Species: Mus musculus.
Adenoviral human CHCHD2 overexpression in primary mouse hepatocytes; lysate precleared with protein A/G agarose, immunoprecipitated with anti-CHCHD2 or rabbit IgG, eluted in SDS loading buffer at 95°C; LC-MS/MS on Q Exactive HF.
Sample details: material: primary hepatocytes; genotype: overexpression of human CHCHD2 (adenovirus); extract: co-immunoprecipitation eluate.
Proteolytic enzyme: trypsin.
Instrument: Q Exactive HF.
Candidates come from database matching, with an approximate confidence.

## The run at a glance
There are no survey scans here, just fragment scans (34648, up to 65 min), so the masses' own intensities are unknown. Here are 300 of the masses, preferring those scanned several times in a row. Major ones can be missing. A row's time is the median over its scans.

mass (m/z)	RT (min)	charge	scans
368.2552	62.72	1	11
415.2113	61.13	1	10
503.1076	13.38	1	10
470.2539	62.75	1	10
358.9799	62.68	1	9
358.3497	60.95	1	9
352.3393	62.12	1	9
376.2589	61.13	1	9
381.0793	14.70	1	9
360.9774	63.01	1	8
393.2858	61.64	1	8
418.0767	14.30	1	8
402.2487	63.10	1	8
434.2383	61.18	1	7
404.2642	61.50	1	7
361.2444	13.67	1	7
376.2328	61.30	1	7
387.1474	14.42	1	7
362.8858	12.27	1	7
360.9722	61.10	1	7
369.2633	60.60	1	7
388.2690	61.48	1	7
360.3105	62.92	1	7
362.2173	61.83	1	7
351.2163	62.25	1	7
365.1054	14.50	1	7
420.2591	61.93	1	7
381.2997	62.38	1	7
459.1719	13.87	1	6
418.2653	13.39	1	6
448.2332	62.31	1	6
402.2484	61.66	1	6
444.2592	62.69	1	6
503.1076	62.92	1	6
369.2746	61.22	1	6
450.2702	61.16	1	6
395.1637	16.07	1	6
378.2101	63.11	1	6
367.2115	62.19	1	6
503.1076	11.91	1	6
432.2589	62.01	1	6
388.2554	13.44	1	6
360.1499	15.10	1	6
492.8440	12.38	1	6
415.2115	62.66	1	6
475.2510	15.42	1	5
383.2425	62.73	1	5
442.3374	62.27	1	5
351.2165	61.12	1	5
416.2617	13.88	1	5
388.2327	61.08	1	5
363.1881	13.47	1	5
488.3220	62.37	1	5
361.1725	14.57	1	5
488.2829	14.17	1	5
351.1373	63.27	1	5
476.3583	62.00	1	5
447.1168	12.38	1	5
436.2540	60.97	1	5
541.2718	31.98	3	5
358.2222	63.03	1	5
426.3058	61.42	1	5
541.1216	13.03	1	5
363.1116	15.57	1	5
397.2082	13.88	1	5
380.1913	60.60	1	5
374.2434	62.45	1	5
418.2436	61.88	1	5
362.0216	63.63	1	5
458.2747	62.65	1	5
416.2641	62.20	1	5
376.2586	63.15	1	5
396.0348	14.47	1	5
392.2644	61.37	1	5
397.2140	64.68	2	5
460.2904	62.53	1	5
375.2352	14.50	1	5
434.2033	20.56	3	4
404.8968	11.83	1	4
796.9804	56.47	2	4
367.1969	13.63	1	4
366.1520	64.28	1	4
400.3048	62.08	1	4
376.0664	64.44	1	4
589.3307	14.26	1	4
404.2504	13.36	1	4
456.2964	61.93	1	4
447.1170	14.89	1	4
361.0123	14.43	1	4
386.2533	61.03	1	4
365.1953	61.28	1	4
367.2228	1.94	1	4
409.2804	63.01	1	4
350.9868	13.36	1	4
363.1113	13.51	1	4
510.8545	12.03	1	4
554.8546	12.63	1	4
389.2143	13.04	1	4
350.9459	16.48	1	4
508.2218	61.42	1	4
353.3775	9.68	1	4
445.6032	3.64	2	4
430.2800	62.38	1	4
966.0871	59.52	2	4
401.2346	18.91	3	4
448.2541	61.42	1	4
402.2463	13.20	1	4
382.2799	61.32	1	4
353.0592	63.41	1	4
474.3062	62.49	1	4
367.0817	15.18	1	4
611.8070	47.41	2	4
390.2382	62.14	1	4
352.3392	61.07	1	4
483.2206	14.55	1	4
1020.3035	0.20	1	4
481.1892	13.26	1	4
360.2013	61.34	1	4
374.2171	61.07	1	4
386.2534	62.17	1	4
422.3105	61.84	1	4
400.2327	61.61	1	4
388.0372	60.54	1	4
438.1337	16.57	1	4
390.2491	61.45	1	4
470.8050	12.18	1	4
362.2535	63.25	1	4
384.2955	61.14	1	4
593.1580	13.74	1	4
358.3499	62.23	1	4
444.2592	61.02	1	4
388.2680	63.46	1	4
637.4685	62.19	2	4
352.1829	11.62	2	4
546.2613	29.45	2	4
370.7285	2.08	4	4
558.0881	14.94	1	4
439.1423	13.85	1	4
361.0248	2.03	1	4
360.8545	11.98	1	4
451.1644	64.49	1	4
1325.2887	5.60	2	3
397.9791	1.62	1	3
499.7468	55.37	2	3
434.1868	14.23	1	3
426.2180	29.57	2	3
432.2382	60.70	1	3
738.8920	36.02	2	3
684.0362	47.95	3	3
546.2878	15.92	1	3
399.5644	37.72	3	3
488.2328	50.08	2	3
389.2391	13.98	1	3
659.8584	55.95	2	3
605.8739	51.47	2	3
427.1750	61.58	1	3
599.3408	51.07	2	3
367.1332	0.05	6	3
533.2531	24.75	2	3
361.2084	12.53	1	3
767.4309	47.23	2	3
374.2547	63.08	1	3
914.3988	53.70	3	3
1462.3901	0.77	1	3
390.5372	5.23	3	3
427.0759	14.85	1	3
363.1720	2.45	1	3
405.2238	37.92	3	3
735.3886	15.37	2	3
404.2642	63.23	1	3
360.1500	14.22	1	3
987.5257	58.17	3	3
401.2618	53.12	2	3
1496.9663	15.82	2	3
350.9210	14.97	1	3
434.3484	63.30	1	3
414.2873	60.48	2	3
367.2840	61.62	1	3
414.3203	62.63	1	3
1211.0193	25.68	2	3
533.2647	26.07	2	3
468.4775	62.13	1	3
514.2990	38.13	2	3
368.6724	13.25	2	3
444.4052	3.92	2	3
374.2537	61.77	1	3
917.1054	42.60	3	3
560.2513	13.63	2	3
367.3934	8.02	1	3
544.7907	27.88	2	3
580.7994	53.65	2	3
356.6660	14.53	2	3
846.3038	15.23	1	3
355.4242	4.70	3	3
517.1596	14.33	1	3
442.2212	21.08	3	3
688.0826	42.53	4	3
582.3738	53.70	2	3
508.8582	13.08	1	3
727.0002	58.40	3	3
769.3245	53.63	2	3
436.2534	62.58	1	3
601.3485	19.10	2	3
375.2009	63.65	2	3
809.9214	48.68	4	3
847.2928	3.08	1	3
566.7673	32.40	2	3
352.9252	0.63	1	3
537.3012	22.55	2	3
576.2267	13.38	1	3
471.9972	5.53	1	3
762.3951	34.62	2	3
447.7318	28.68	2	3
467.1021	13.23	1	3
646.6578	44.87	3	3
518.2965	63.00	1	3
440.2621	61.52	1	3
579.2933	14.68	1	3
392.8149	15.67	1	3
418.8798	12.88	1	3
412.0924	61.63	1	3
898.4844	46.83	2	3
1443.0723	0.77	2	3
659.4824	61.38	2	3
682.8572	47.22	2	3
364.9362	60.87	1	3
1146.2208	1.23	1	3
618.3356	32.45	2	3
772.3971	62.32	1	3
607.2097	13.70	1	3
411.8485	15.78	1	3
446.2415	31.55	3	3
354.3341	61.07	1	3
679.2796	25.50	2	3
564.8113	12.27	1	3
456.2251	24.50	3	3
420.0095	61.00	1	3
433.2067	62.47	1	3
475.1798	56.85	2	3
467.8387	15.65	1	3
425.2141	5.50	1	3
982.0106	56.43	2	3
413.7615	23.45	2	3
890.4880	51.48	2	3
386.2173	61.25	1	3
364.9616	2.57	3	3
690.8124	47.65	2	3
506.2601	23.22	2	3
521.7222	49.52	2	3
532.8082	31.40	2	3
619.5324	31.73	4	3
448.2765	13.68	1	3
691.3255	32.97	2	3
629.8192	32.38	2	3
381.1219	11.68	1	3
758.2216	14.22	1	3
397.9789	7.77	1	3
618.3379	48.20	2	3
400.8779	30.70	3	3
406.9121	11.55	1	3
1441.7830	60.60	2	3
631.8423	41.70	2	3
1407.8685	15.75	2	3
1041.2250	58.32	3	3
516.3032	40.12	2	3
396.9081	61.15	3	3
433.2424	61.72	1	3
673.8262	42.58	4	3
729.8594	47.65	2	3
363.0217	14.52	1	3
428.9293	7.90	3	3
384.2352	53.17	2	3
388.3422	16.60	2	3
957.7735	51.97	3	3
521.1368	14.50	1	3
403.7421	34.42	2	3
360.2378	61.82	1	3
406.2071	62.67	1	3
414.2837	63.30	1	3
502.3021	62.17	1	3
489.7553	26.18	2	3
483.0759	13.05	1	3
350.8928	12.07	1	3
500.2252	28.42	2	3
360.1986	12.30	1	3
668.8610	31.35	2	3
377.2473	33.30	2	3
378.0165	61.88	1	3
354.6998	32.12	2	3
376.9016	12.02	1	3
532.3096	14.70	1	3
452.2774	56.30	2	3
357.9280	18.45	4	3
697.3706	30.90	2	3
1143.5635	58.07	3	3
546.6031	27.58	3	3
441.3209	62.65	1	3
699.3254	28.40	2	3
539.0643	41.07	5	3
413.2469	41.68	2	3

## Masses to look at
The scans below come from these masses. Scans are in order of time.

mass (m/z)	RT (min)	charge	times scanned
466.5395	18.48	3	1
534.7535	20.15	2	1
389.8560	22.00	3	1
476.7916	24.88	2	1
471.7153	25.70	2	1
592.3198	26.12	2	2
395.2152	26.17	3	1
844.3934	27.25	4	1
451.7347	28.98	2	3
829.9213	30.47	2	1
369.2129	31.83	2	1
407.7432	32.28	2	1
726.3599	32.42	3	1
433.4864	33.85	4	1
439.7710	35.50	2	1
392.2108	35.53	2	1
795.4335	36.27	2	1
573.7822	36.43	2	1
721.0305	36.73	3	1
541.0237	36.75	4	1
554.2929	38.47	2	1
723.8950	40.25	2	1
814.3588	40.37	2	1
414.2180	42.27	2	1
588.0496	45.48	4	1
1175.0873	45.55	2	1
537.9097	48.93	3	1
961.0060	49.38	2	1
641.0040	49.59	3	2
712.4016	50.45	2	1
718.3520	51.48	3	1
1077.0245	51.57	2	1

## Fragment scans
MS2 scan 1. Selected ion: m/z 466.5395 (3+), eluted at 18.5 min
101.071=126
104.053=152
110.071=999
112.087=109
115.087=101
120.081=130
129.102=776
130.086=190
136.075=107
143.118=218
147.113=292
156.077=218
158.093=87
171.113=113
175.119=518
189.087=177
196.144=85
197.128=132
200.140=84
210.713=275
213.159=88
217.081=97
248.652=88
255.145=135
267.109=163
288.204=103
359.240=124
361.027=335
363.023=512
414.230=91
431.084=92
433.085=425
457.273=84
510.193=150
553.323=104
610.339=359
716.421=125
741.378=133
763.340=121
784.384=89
Peak assignments:
M immonium: 104.053
H immonium: 110.071
R-17 immonium: 112.087
y1-17: 158.093
y1: 175.119
y4(2+): 248.652
b2: 267.109
y2: 288.204
y3: 359.240
b5: 510.193
y5: 553.323
y6: 610.339
y7: 741.378
Best candidate: HEAGDM[Oxidation]MGGHAIR
Conf.: 90%
Close rivals: HEAGDMM[Oxidation]GGHAIR 5%

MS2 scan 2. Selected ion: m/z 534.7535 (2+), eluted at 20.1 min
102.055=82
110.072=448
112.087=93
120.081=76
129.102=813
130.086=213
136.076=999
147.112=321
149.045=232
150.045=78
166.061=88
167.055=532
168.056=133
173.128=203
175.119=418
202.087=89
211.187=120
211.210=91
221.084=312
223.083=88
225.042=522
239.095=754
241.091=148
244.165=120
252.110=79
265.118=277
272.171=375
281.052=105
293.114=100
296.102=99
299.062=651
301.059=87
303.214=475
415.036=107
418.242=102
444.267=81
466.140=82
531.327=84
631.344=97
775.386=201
Peak assignments: nothing assigned
Best candidate: no confident match

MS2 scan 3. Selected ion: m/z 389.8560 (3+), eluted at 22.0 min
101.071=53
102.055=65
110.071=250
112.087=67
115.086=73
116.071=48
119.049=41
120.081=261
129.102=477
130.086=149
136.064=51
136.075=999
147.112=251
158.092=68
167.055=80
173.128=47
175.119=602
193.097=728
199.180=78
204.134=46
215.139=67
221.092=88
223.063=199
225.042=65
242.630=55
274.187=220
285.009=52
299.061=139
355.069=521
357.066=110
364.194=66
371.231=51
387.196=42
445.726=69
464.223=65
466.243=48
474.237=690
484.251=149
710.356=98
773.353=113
Peak assignments:
R-17 immonium: 112.087
Y immonium: 136.075
y1-17: 158.092
y1: 175.119
a2: 193.097
b2: 221.092
y4(2+): 242.630
y6(2+): 364.194
y3: 387.196
y7(2+): 445.726
internal-GYSR: 464.223
y4-18: 466.243
y8(2+): 474.237
y4: 484.251
y6-17: 710.356
Best candidate: GYGYSRPPDR
Conf.: 99%
Close rivals: none close

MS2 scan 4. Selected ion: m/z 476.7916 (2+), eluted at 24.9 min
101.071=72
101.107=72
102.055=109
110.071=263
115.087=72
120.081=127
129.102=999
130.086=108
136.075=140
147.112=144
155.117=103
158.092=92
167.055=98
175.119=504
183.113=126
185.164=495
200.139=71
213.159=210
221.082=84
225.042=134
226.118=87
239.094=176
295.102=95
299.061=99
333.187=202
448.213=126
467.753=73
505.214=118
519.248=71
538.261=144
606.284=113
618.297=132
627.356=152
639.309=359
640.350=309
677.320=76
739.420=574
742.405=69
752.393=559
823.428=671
Peak assignments:
a1: 101.107
H immonium: 110.071
y1-17: 158.092
y1: 175.119
b2-17: 183.113
b2: 200.139
b6(2+): 333.187
y5: 640.350
Best candidate: KALNTHLR
Conf.: 75%
Close rivals: VIVSQLHR picked at isotope +1 5%; another sequence or form 20%
Likely also present: KALTSFER (2+), giving y4 538.261, y5 639.309, y6 752.393, y7 823.428

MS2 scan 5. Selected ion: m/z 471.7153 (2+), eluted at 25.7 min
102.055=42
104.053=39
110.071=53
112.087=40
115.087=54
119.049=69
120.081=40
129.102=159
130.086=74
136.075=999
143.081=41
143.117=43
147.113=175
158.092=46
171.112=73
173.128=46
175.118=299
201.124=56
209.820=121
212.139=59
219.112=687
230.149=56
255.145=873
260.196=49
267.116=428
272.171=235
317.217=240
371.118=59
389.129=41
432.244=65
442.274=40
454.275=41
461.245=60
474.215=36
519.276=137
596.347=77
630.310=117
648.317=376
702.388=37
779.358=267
Peak assignments:
E immonium: 102.055
M immonium: 104.053
y1-18: 129.102
y1-17: 130.086
Y immonium: 136.075
internal-GI-28: 143.117
y1: 147.113
internal-GI: 171.112
y2: 260.196
a2: 267.116
y3: 317.217
internal-ESDG: 389.129
y4: 432.244
y5: 519.276
y6-18: 630.310
y6: 648.317
y7: 779.358
Best candidate: YMESDGIK
Conf.: 99%
Close rivals: none close

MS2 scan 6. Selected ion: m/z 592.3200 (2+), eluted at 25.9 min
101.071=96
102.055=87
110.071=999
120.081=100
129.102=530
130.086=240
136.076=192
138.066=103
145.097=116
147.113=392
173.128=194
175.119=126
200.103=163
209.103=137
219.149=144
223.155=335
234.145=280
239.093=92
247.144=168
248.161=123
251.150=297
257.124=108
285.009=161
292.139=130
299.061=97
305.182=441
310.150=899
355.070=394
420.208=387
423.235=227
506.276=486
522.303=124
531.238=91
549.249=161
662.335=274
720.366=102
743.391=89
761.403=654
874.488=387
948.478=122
Peak assignments:
E immonium: 102.055
H immonium: 110.071
y1-18: 129.102
y1-17: 130.086
a2: 145.097
y1: 147.113
internal-AH: 209.103
internal-HI-28: 223.155
y2: 248.161
internal-HI: 251.150
b3-18: 292.139
y3: 305.182
b3: 310.150
y4: 420.208
b4: 423.235
y9(2+): 506.276
b5: 522.303
y5-18: 531.238
y5: 549.249
y6: 662.335
y7-18: 743.391
y7: 761.403
y8: 874.488
Best candidate: TAHIVLEDGTK
Conf.: 99%
Close rivals: none close

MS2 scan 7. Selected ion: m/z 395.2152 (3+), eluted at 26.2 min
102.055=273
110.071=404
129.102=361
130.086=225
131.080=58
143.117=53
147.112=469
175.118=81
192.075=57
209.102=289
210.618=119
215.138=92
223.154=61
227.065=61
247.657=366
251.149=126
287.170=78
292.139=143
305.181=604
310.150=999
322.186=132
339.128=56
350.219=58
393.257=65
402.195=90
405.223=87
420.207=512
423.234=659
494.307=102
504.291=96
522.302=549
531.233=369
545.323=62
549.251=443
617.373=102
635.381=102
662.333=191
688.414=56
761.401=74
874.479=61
The same neutral mass as scan 6, at another charge and at about the same time. Recurring here: scan 6's b5, y1, y3, y4, y5, y6, y7 and y8.
Peak assignments:
E immonium: 102.055
H immonium: 110.071
y1-18: 129.102
y1-17: 130.086
y1: 147.112
internal-AH: 209.102
internal-HI-28: 223.154
internal-HI: 251.149
y3-18: 287.170
b3-18: 292.139
y3: 305.181
b3: 310.150
internal-AHI: 322.186
internal-HIV: 350.219
y4-18: 402.195
b4-18: 405.223
y4: 420.207
b4: 423.234
a5: 494.307
b5-18: 504.291
b5: 522.302
y5-18: 531.233
y5: 549.251
b6-18: 617.373
b6: 635.381
y6: 662.333
y7: 761.401
y8: 874.479
Best candidate: TAHIVLEDGTK
Conf.: 99%
Close rivals: none close

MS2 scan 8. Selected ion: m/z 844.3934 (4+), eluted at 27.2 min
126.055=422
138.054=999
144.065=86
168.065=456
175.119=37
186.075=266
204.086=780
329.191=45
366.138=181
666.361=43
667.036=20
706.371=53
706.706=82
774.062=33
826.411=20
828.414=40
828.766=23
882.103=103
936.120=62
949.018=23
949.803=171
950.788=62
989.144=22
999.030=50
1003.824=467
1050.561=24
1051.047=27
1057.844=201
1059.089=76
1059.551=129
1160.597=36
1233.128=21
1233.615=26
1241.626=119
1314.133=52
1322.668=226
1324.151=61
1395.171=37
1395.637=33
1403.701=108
Peak assignments: nothing assigned
Best candidate: unidentified

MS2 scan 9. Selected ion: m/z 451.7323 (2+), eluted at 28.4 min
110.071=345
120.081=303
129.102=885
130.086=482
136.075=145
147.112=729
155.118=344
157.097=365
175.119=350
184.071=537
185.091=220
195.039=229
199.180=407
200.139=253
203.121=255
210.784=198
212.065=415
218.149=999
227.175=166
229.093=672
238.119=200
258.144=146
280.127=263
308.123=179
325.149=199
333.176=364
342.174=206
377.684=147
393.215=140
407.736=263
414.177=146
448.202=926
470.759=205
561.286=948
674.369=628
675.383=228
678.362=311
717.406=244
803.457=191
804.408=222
Peak assignments:
y1-18: 129.102
y1-17: 130.086
y1: 147.112
internal-LI-28: 199.180
y2-18: 200.139
b2-17: 212.065
y2: 218.149
internal-LI: 227.175
b2: 229.093
b3-17: 325.149
y3: 333.176
b3: 342.174
y4: 448.202
y5: 561.286
y6: 674.369
Best candidate: NNLIDDAK
Conf.: 99%
Close rivals: none close

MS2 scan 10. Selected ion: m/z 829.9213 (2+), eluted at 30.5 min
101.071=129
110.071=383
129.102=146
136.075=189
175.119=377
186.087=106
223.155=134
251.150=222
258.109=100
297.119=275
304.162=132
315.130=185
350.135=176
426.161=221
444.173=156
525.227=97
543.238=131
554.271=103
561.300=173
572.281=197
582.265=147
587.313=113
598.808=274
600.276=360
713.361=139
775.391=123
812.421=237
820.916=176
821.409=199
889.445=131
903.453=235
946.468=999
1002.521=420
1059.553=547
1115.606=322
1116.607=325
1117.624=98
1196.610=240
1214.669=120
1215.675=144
Peak assignments:
Q immonium: 101.071
H immonium: 110.071
Y immonium: 136.075
y1: 175.119
internal-LH-28: 223.155
internal-LH: 251.150
b3: 350.135
a5: 572.281
b5-18: 582.265
y11(2+): 598.808
b5: 600.276
b6: 713.361
precursor-18(2+): 820.916
precursor-17(2+): 821.409
y8: 889.445
y9: 946.468
y10: 1059.553
y11: 1196.610
Best candidate: EGYLHIGGTTQQAQR
Conf.: 90%
Close rivals: none close
Likely also present: EGQEVIVQVDKEER (2+), giving y2 304.162, b3 315.130, b4 444.173, b5 543.238, y4 561.300, y6 775.391, y7 903.453, y8 1002.521, y9 1115.606, y10 1214.669

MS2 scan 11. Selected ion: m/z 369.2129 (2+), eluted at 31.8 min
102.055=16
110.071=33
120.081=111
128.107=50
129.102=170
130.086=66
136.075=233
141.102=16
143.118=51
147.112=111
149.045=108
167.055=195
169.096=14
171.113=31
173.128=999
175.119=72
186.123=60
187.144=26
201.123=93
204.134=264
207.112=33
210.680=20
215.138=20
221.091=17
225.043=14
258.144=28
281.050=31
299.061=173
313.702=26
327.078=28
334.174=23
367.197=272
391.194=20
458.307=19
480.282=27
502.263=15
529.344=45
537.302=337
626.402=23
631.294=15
Peak assignments:
y1-18: 129.102
y1-17: 130.086
Y immonium: 136.075
internal-LG-28: 143.118
y1: 147.112
internal-LG: 171.113
a2: 173.128
y2-18: 186.123
b2: 201.123
y2: 204.134
internal-YG: 221.091
b3: 258.144
internal-GLY: 334.174
y3: 367.197
internal-GLYG: 391.194
y4: 480.282
y5: 537.302
Best candidate: SLGLYGK
Conf.: 99%
Close rivals: none close

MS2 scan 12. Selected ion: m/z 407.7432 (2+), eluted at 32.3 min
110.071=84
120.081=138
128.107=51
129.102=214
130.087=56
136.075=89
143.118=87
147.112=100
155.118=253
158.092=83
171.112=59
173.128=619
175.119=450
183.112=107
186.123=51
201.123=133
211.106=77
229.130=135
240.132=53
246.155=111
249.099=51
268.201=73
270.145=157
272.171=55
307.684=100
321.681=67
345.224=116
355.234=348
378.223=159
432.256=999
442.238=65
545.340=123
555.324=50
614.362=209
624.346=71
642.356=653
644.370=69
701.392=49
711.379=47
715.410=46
Peak assignments:
y1-17: 158.092
y1: 175.119
y2-17: 229.130
y2: 246.155
y3: 345.224
y5-18: 555.324
y6: 701.392
Best candidate: IQDLVAR
Conf.: 65%
Close rivals: [Acetyl]-KALDGLR 5%; another sequence or form 30%

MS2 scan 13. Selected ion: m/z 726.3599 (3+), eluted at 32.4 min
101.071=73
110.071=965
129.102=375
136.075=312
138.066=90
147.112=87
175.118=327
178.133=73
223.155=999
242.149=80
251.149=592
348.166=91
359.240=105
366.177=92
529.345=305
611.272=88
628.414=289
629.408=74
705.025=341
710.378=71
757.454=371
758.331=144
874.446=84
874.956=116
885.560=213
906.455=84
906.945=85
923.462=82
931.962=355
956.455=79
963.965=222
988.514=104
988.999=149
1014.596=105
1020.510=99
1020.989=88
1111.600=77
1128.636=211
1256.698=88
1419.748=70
Peak assignments:
Q immonium: 101.071
H immonium: 110.071
Y immonium: 136.075
y1: 175.118
a2: 223.155
internal-GLA: 242.149
b2: 251.149
b3-18: 348.166
y3: 359.240
b3: 366.177
y5: 529.345
b6: 611.272
y6: 628.414
precursor-64(3+): 705.025
y12(2+): 710.378
y7: 757.454
y16-64(2+): 874.446
y16-64(2+) isotope: 874.956
y8: 885.560
y16(2+): 906.455
y17-64(2+): 931.962
y17(2+): 963.965
y18-64(2+): 988.514
y9: 1014.596
y18(2+): 1020.510
y10-17: 1111.600
y10: 1128.636
y11: 1256.698
y12: 1419.748
Best candidate: HIDSASM[Oxidation]YQNEKEVGLAIR
Conf.: 99%
Close rivals: none close

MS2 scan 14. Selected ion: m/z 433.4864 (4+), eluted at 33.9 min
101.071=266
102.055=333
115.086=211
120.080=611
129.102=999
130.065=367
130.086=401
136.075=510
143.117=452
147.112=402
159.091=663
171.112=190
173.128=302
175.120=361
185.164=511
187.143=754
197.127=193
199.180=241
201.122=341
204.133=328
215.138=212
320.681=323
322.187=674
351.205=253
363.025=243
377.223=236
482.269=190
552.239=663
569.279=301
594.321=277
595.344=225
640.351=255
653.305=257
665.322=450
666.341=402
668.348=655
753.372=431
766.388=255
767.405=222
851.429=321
Peak assignments:
Q immonium: 101.071
E immonium: 102.055
F immonium: 120.080
y1-18: 129.102
y1-17: 130.086
y1: 147.112
W immonium: 159.091
a2: 185.164
y2: 204.133
y3: 351.205
internal-VREP: 482.269
internal-REPW: 569.279
y5: 594.321
y7: 851.429
Best candidate: IVREPWVEQDKFGK
Conf.: 90%
Close rivals: none close

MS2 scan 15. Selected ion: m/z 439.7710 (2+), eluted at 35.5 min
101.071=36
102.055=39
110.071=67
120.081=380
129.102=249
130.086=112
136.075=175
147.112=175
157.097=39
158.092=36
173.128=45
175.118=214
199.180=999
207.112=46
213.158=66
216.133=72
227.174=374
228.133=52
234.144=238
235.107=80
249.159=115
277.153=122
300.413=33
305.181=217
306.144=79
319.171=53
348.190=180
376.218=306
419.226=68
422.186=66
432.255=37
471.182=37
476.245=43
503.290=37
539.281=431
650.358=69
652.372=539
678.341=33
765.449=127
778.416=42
Peak assignments:
y1-18: 129.102
y1-17: 130.086
Y immonium: 136.075
y1: 147.112
a2: 199.180
internal-YA-28: 207.112
y2-18: 216.133
b2: 227.174
y2: 234.144
internal-YA: 235.107
internal-IY-28: 249.159
internal-IY: 277.153
y3: 305.181
internal-YAA: 306.144
internal-IYA: 348.190
y4: 376.218
internal-IYAA: 419.226
y5: 539.281
y7: 765.449
Best candidate: LLIYAASK
Conf.: 99%
Close rivals: none close

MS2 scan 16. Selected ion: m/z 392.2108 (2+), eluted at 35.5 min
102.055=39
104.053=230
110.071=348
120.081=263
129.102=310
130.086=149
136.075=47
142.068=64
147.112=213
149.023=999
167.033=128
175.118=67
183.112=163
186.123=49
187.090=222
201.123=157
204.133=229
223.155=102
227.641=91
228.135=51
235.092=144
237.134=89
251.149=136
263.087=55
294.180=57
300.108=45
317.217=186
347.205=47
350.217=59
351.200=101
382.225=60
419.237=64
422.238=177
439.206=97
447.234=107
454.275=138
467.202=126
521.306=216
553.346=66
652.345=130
Peak assignments:
E immonium: 102.055
H immonium: 110.071
y1-18: 129.102
y1-17: 130.086
y1: 147.112
y2-18: 186.123
y2: 204.133
Best candidate: KEQGHGK
Conf.: 90%
Close rivals: none close
Likely also present: MMVAGFK (2+), giving b2 263.087, y2 294.180, y3 351.200, y4 422.238, y5 521.306, y6 652.345

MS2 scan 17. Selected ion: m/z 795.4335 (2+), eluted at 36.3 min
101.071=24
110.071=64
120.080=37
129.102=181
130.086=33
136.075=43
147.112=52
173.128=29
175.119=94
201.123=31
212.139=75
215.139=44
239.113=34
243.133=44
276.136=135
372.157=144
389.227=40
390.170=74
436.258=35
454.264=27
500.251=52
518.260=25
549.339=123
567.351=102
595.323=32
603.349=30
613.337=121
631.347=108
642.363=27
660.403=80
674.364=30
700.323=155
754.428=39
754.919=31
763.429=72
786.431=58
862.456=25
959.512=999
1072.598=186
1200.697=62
Peak assignments:
internal-VT-28: 173.128
y1: 175.119
internal-VT: 201.123
a2: 215.139
b2: 243.133
internal-M[Oxidation]K: 276.136
b3-18: 372.157
b3: 390.170
b4-64: 454.264
b4-18: 500.251
b4: 518.260
b5-64: 567.351
a5: 603.349
b5-18: 613.337
b5: 631.347
y12-64(2+): 642.363
y6: 660.403
y12(2+): 674.364
precursor-64(2+): 763.429
precursor-18(2+): 786.431
y8: 862.456
y9: 959.512
y10: 1072.598
y11: 1200.697
Best candidate: ELM[Oxidation]KLPSDVVTSVR
Conf.: 99%
Close rivals: none close

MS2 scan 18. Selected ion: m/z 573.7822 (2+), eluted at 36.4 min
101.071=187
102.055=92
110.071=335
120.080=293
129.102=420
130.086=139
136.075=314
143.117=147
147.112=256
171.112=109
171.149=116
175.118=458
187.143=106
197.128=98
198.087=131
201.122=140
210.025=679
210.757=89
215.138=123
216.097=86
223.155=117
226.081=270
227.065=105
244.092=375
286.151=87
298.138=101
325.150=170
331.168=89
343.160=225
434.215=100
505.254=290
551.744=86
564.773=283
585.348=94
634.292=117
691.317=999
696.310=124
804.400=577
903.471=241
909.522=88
Peak assignments: nothing assigned
Best candidate: not identified

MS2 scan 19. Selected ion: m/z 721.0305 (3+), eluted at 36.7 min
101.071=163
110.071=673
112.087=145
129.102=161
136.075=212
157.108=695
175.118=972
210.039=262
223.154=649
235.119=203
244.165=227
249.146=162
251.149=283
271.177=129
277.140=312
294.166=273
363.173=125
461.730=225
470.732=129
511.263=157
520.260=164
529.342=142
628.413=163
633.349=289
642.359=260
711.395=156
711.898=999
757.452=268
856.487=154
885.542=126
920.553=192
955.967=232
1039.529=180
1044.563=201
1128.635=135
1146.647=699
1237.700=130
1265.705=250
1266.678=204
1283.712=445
Relative to scan 13, this peptide measures about 15.99 Da lighter. The peaks in common include that scan's b2, y1, y5, y6, y7, y8 and y10. Moved by the same mass, divided by the ion's charge: scan 13's y17(2+) to 955.967.
Peak assignments:
Q immonium: 101.071
H immonium: 110.071
R-17 immonium: 112.087
Y immonium: 136.075
y1-18: 157.108
y1: 175.118
a2: 223.154
b2: 251.149
y2-17: 271.177
y5: 529.342
y6: 628.413
y7: 757.452
y8: 885.542
y17(2+): 955.967
y10: 1128.635
Best candidate: HIDSASMYQNEKEVGLAIR
Conf.: 90%
Close rivals: none close
Likely also present: RHPEYAVSVLLR (2+), giving b2 294.166, b4 520.260, y8 920.553, b9 1039.529, y10 1146.647, y11 1283.712

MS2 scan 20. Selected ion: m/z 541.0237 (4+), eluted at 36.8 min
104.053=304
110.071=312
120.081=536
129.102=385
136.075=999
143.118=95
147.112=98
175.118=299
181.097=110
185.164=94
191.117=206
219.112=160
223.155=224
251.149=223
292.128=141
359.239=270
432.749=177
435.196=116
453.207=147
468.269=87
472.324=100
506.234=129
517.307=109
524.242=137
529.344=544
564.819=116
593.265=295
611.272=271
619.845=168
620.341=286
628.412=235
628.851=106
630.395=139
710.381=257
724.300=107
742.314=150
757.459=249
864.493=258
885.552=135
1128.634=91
Same neutral mass as scan 19, at another charge and at about the same time. Recurring here: scan 19's b2, y1, y5, y6, y7, y8 and y10.
Peak assignments:
M immonium: 104.053
H immonium: 110.071
Y immonium: 136.075
y1: 175.118
a2: 223.155
b2: 251.149
internal-YQ: 292.128
y3: 359.239
b4-18: 435.196
b4: 453.207
y4: 472.324
b5-18: 506.234
b5: 524.242
y5: 529.344
y10(2+): 564.819
b6-18: 593.265
b6: 611.272
y11-18(2+): 619.845
y11-17(2+): 620.341
y6: 628.412
y11(2+): 628.851
y12(2+): 710.381
b7-18: 724.300
b7: 742.314
y7: 757.459
y8: 885.552
y10: 1128.634
Best candidate: HIDSASMYQNEKEVGLAIR
Conf.: 99%
Close rivals: none close

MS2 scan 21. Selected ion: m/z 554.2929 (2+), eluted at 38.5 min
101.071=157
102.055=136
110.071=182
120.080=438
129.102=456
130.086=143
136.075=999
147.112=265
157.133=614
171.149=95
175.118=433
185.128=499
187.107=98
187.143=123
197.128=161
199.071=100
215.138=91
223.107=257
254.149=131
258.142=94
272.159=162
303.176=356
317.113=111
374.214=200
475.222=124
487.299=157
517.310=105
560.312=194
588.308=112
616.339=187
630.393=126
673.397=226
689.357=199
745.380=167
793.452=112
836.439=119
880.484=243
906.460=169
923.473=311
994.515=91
Peak assignments:
a2: 157.133
y1: 175.118
b2: 185.128
b3-18: 254.149
b3: 272.159
y4: 517.310
y7: 836.439
y8: 923.473
y9: 994.515
Best candidate: IASTM[Oxidation]AKDVR
Conf.: 75%
Close rivals: another sequence or form 25%

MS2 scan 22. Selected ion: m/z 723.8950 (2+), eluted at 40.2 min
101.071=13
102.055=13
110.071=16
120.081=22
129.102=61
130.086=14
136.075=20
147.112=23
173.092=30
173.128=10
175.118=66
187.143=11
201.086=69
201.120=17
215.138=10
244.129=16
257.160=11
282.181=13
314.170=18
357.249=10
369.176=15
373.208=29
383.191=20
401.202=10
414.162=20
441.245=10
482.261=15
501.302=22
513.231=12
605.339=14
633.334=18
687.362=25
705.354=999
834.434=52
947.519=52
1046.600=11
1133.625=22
Peak assignments:
E immonium: 102.055
F immonium: 120.081
y1-18: 129.102
y1-17: 130.086
y1: 147.112
a2: 173.092
b2: 201.086
b3: 314.170
y3: 373.208
b4-18: 383.191
b4: 401.202
b5-18: 482.261
y4: 501.302
y6: 687.362
y7: 834.434
y8: 947.519
y10: 1133.625
Best candidate: AELSVIFADKPEK
Conf.: 99%
Close rivals: none close

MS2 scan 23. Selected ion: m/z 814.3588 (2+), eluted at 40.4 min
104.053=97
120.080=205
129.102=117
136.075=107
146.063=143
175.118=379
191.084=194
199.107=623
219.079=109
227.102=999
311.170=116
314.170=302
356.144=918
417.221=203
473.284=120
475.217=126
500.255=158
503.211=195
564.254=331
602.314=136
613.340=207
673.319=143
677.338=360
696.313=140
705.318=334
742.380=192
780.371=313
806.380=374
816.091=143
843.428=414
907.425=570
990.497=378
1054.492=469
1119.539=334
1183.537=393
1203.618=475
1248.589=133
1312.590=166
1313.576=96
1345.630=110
Peak assignments:
M immonium: 104.053
F immonium: 120.080
y1: 175.118
a2: 191.084
b2: 219.079
internal-PEE: 356.144
y3: 417.221
y4-64: 500.255
internal-PEEF: 503.211
y4: 564.254
y5-64: 613.340
y11-64(2+): 673.319
y5: 677.338
y11-18(2+): 696.313
y11(2+): 705.318
y6-64: 742.380
y6: 806.380
y7-64: 843.428
y7: 907.425
y8-64: 990.497
y8: 1054.492
y9-64: 1119.539
y9: 1183.537
y10-64: 1248.589
y10: 1312.590
y11-64: 1345.630
Best candidate: MSPEEFTEIM[Oxidation]NQR
Conf.: 99%
Close rivals: none close

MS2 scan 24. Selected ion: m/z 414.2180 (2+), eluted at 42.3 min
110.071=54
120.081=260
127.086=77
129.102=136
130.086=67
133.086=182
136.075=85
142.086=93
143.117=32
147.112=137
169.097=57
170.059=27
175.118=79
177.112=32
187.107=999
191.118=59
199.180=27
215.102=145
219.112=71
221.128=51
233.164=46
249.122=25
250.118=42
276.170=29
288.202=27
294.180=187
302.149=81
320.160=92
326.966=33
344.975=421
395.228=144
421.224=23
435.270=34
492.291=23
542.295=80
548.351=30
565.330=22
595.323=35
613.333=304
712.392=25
Peak assignments:
F immonium: 120.081
y1-18: 129.102
y1-17: 130.086
y1: 147.112
a2: 187.107
internal-AF-28: 191.118
b2: 215.102
internal-AF: 219.112
internal-FT-28: 221.128
internal-FT: 249.122
y2-18: 276.170
y2: 294.180
internal-AFT-18: 302.149
internal-AFT: 320.160
y3: 395.228
y4: 542.295
y5-18: 595.323
y5: 613.333
Best candidate: DVAFTFK
Conf.: 99%
Close rivals: none close

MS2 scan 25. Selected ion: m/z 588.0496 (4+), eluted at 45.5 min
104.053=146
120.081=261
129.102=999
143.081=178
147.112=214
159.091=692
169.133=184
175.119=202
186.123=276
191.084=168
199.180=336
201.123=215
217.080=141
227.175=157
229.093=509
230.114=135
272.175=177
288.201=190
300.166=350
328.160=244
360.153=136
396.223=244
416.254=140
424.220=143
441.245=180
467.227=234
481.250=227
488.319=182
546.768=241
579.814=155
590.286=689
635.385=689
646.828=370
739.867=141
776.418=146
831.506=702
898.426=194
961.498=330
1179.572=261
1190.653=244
Peak assignments:
M immonium: 104.053
y1-18: 129.102
y1: 147.112
W immonium: 159.091
internal-LI-28: 199.180
internal-IS: 201.123
internal-TD: 217.080
internal-LI: 227.175
b3: 229.093
a4: 300.166
b4: 328.160
b5-17: 424.220
b5: 441.245
y8(2+): 481.250
y9(2+): 546.768
y10(2+): 590.286
y11(2+): 646.828
y12(2+): 739.867
y6: 776.418
y15(2+): 898.426
y8: 961.498
y10: 1179.572
Best candidate: GGNVLITDTWISMGQEDEKKK
Conf.: 99%
Close rivals: none close

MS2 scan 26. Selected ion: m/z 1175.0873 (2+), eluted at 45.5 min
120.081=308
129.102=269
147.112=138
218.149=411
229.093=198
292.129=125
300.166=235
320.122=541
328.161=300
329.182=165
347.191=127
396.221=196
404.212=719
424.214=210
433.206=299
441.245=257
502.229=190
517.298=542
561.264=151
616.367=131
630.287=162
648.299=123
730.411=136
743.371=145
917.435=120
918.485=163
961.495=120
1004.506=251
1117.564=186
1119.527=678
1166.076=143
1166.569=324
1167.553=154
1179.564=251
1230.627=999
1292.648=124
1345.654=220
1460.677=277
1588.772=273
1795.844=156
Same neutral mass as scan 25, in a different charge state and at about the same time. The peaks in common include scan 25's b3, b4, b5, y1, y8 and y10.
Peak assignments:
y1-18: 129.102
y1: 147.112
b3: 229.093
a4: 300.166
b4: 328.161
b5-17: 424.214
b5: 441.245
y8: 961.495
precursor-18(2+): 1166.076
precursor-17(2+): 1166.569
y10: 1179.564
y11: 1292.648
y15: 1795.844
Best candidate: GGNVLITDTWISMGQEDEKKK
Conf.: 90%
Close rivals: none close
Likely also present: NGFIQSLKDDPSQSTNVLGEAK (2+), giving y2 218.149, y3 347.191, y4 404.212, y5 517.298, y6 616.367, y7 730.411, y9 918.485, y12 1230.627, y13 1345.654, y14 1460.677, y15 1588.772

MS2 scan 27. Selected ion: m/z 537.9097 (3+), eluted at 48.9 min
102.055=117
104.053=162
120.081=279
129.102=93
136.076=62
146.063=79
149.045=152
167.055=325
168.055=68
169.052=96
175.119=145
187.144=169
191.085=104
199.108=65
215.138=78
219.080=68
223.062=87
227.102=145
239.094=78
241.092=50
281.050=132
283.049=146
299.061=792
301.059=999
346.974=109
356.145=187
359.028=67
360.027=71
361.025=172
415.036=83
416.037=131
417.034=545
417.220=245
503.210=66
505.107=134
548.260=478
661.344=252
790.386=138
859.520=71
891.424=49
Relative to scan 23, this peptide measures about 16.00 Da lighter. The peaks in common include scan 23's b2, y1 and y3. Moved by the same mass: scan 23's y4 to 548.260, y5 to 661.344, y6 to 790.386.
Peak assignments:
E immonium: 102.055
M immonium: 104.053
F immonium: 120.081
y1: 175.119
a2: 191.085
b2: 219.080
internal-PEE: 356.145
y3: 417.220
internal-PEEF: 503.210
y4: 548.260
y5: 661.344
y6: 790.386
Best candidate: MSPEEFTEIMNQR
Conf.: 99%
Close rivals: none close

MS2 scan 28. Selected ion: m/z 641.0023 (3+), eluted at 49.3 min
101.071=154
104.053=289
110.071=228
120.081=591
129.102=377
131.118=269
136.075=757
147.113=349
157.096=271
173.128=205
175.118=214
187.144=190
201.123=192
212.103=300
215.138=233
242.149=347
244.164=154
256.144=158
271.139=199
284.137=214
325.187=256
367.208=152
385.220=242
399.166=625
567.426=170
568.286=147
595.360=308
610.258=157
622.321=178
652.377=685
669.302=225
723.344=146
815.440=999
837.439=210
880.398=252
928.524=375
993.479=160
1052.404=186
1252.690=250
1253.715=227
Peak assignments:
H immonium: 110.071
a2: 129.102
Y immonium: 136.075
y1: 147.113
b2: 157.096
internal-NP: 212.103
internal-PW-28: 256.144
b3: 271.139
internal-PW: 284.137
internal-PNI: 325.187
y3-18: 367.208
y3: 385.220
internal-PWD: 399.166
y5: 595.360
internal-PWDPN: 610.258
y6: 652.377
b6: 669.302
internal-PWDPNI: 723.344
y7: 815.440
b8: 880.398
y8: 928.524
b9: 993.479
y11: 1252.690
Best candidate: VGNPWDPNILYGPLHTK
Conf.: 99%
Close rivals: none close

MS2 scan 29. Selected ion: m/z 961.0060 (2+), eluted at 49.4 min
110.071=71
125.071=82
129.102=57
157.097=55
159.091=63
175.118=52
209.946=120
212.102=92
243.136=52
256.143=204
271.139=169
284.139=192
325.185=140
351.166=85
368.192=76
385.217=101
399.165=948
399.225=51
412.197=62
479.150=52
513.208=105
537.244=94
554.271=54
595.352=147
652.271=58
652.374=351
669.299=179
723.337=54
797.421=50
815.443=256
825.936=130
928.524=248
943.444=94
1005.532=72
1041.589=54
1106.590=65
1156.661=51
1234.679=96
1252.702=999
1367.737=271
Same neutral mass as scan 28, in a different charge state and at about the same time. The peaks in common include scan 28's b3, b6, y3, y5, y6, y7, y8 and y11.
Peak assignments:
H immonium: 110.071
a2: 129.102
b2: 157.097
W immonium: 159.091
internal-NP: 212.102
internal-PW-28: 256.143
b3: 271.139
internal-PW: 284.139
internal-PNI: 325.185
b4-17: 351.166
b4: 368.192
y3: 385.217
internal-PWD: 399.165
internal-NPWD: 513.208
b5-17: 537.244
b5: 554.271
y5: 595.352
b6-17: 652.271
y6: 652.374
b6: 669.299
y7-18: 797.421
y7: 815.443
y14(2+): 825.936
y8: 928.524
y9: 1041.589
y11-18: 1234.679
y11: 1252.702
y12: 1367.737
Best candidate: VGNPWDPNILYGPLHTK
Conf.: 99%
Close rivals: none close

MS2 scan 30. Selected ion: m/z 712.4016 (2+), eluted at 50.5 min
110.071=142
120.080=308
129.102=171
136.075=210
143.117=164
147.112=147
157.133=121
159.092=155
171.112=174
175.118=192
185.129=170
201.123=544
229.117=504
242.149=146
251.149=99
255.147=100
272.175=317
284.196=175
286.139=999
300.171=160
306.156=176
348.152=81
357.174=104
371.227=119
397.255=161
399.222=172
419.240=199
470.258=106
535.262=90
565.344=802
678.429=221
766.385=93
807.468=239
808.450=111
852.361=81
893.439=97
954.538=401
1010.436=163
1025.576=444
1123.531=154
Peak assignments:
H immonium: 110.071
F immonium: 120.080
y1-18: 129.102
internal-LG-28: 143.117
y1: 147.112
internal-LA-28: 157.133
internal-LG: 171.112
internal-LA: 185.129
a2: 201.123
b2: 229.117
internal-GLA: 242.149
internal-HI: 251.149
internal-LGL: 284.196
b3: 286.139
internal-PAH: 306.156
internal-AFE: 348.152
a4: 371.227
y3: 397.255
b4: 399.222
internal-IPAH: 419.240
b5: 470.258
y5: 565.344
y6: 678.429
y7: 807.468
y8: 954.538
y9: 1025.576
Best candidate: DLGLAFEIPAHIK
Conf.: 99%
Close rivals: none close

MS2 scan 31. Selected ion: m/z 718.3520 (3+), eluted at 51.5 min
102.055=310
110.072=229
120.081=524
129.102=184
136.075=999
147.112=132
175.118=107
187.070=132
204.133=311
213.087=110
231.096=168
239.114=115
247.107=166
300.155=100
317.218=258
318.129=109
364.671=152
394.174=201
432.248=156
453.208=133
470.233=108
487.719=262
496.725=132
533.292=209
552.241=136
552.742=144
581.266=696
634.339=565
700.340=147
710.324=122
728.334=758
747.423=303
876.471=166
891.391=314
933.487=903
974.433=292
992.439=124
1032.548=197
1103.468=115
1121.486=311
Peak assignments:
E immonium: 102.055
H immonium: 110.072
F immonium: 120.081
y1-18: 129.102
Y immonium: 136.075
y1: 147.112
internal-GE: 187.070
y2: 204.133
internal-TE-18: 213.087
internal-TE: 231.096
b2: 239.114
internal-GEI: 300.155
y3: 317.218
internal-TTD: 318.129
b6(2+): 364.671
y4: 432.248
b4: 453.208
b8-18(2+): 487.719
b8(2+): 496.725
y5: 533.292
b9-18(2+): 552.241
b9-18(2+) isotope: 552.742
b5: 581.266
y6: 634.339
a6: 700.340
b6-18: 710.324
b6: 728.334
y7: 747.423
y8: 876.471
b7: 891.391
y9: 933.487
b8-18: 974.433
b8: 992.439
y10: 1032.548
b9-18: 1103.468
b9: 1121.486
Best candidate: HTDVQFYTEVGEITTDLGK
Conf.: 99%
Close rivals: none close

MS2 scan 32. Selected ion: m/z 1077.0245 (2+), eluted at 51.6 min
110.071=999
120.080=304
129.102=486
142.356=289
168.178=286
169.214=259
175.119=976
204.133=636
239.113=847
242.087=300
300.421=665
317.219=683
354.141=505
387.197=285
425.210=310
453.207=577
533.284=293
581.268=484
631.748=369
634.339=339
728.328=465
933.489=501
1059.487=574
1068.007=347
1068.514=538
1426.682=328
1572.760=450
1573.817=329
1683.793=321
Same neutral mass as scan 31, in a different charge state and at about the same time. Recurring here: that scan's b4, b5, b6, y2, y3, y5, y6 and y9.
Peak assignments:
H immonium: 110.071
F immonium: 120.080
y1-18: 129.102
y2: 204.133
b2: 239.113
y3: 317.219
b3: 354.141
a4: 425.210
b4: 453.207
y5: 533.284
b5: 581.268
y6: 634.339
b6: 728.328
y9: 933.489
precursor-18(2+): 1068.007
precursor-17(2+): 1068.514
y14: 1572.760
y15-17: 1683.793
Best candidate: HTDVQFYTEVGEITTDLGK
Conf.: 99%
Close rivals: none close

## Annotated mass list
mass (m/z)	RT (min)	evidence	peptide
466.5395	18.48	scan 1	HEAGDM[Oxidation]MGGHAIR (site uncertain)
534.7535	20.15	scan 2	unknown
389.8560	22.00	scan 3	GYGYSRPPDR
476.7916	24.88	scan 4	KALNTHLR (uncertain)
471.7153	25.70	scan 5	YMESDGIK
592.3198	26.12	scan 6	TAHIVLEDGTK
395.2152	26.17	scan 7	TAHIVLEDGTK
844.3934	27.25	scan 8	unknown
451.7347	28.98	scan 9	NNLIDDAK
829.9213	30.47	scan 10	EGYLHIGGTTQQAQR
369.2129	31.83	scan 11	SLGLYGK
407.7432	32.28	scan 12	IQDLVAR (uncertain)
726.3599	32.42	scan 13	HIDSASM[Oxidation]YQNEKEVGLAIR
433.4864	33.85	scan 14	IVREPWVEQDKFGK
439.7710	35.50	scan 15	LLIYAASK
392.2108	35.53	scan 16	KEQGHGK
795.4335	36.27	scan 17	ELM[Oxidation]KLPSDVVTSVR
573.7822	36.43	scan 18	unknown
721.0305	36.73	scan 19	HIDSASMYQNEKEVGLAIR
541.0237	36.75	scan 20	HIDSASMYQNEKEVGLAIR
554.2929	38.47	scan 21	IASTM[Oxidation]AKDVR (uncertain)
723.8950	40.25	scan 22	AELSVIFADKPEK
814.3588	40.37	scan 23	MSPEEFTEIM[Oxidation]NQR
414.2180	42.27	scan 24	DVAFTFK
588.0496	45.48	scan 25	GGNVLITDTWISMGQEDEKKK
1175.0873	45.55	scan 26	GGNVLITDTWISMGQEDEKKK
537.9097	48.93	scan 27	MSPEEFTEIMNQR
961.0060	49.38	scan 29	VGNPWDPNILYGPLHTK
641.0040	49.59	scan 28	VGNPWDPNILYGPLHTK
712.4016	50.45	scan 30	DLGLAFEIPAHIK
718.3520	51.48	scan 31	HTDVQFYTEVGEITTDLGK
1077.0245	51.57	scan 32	HTDVQFYTEVGEITTDLGK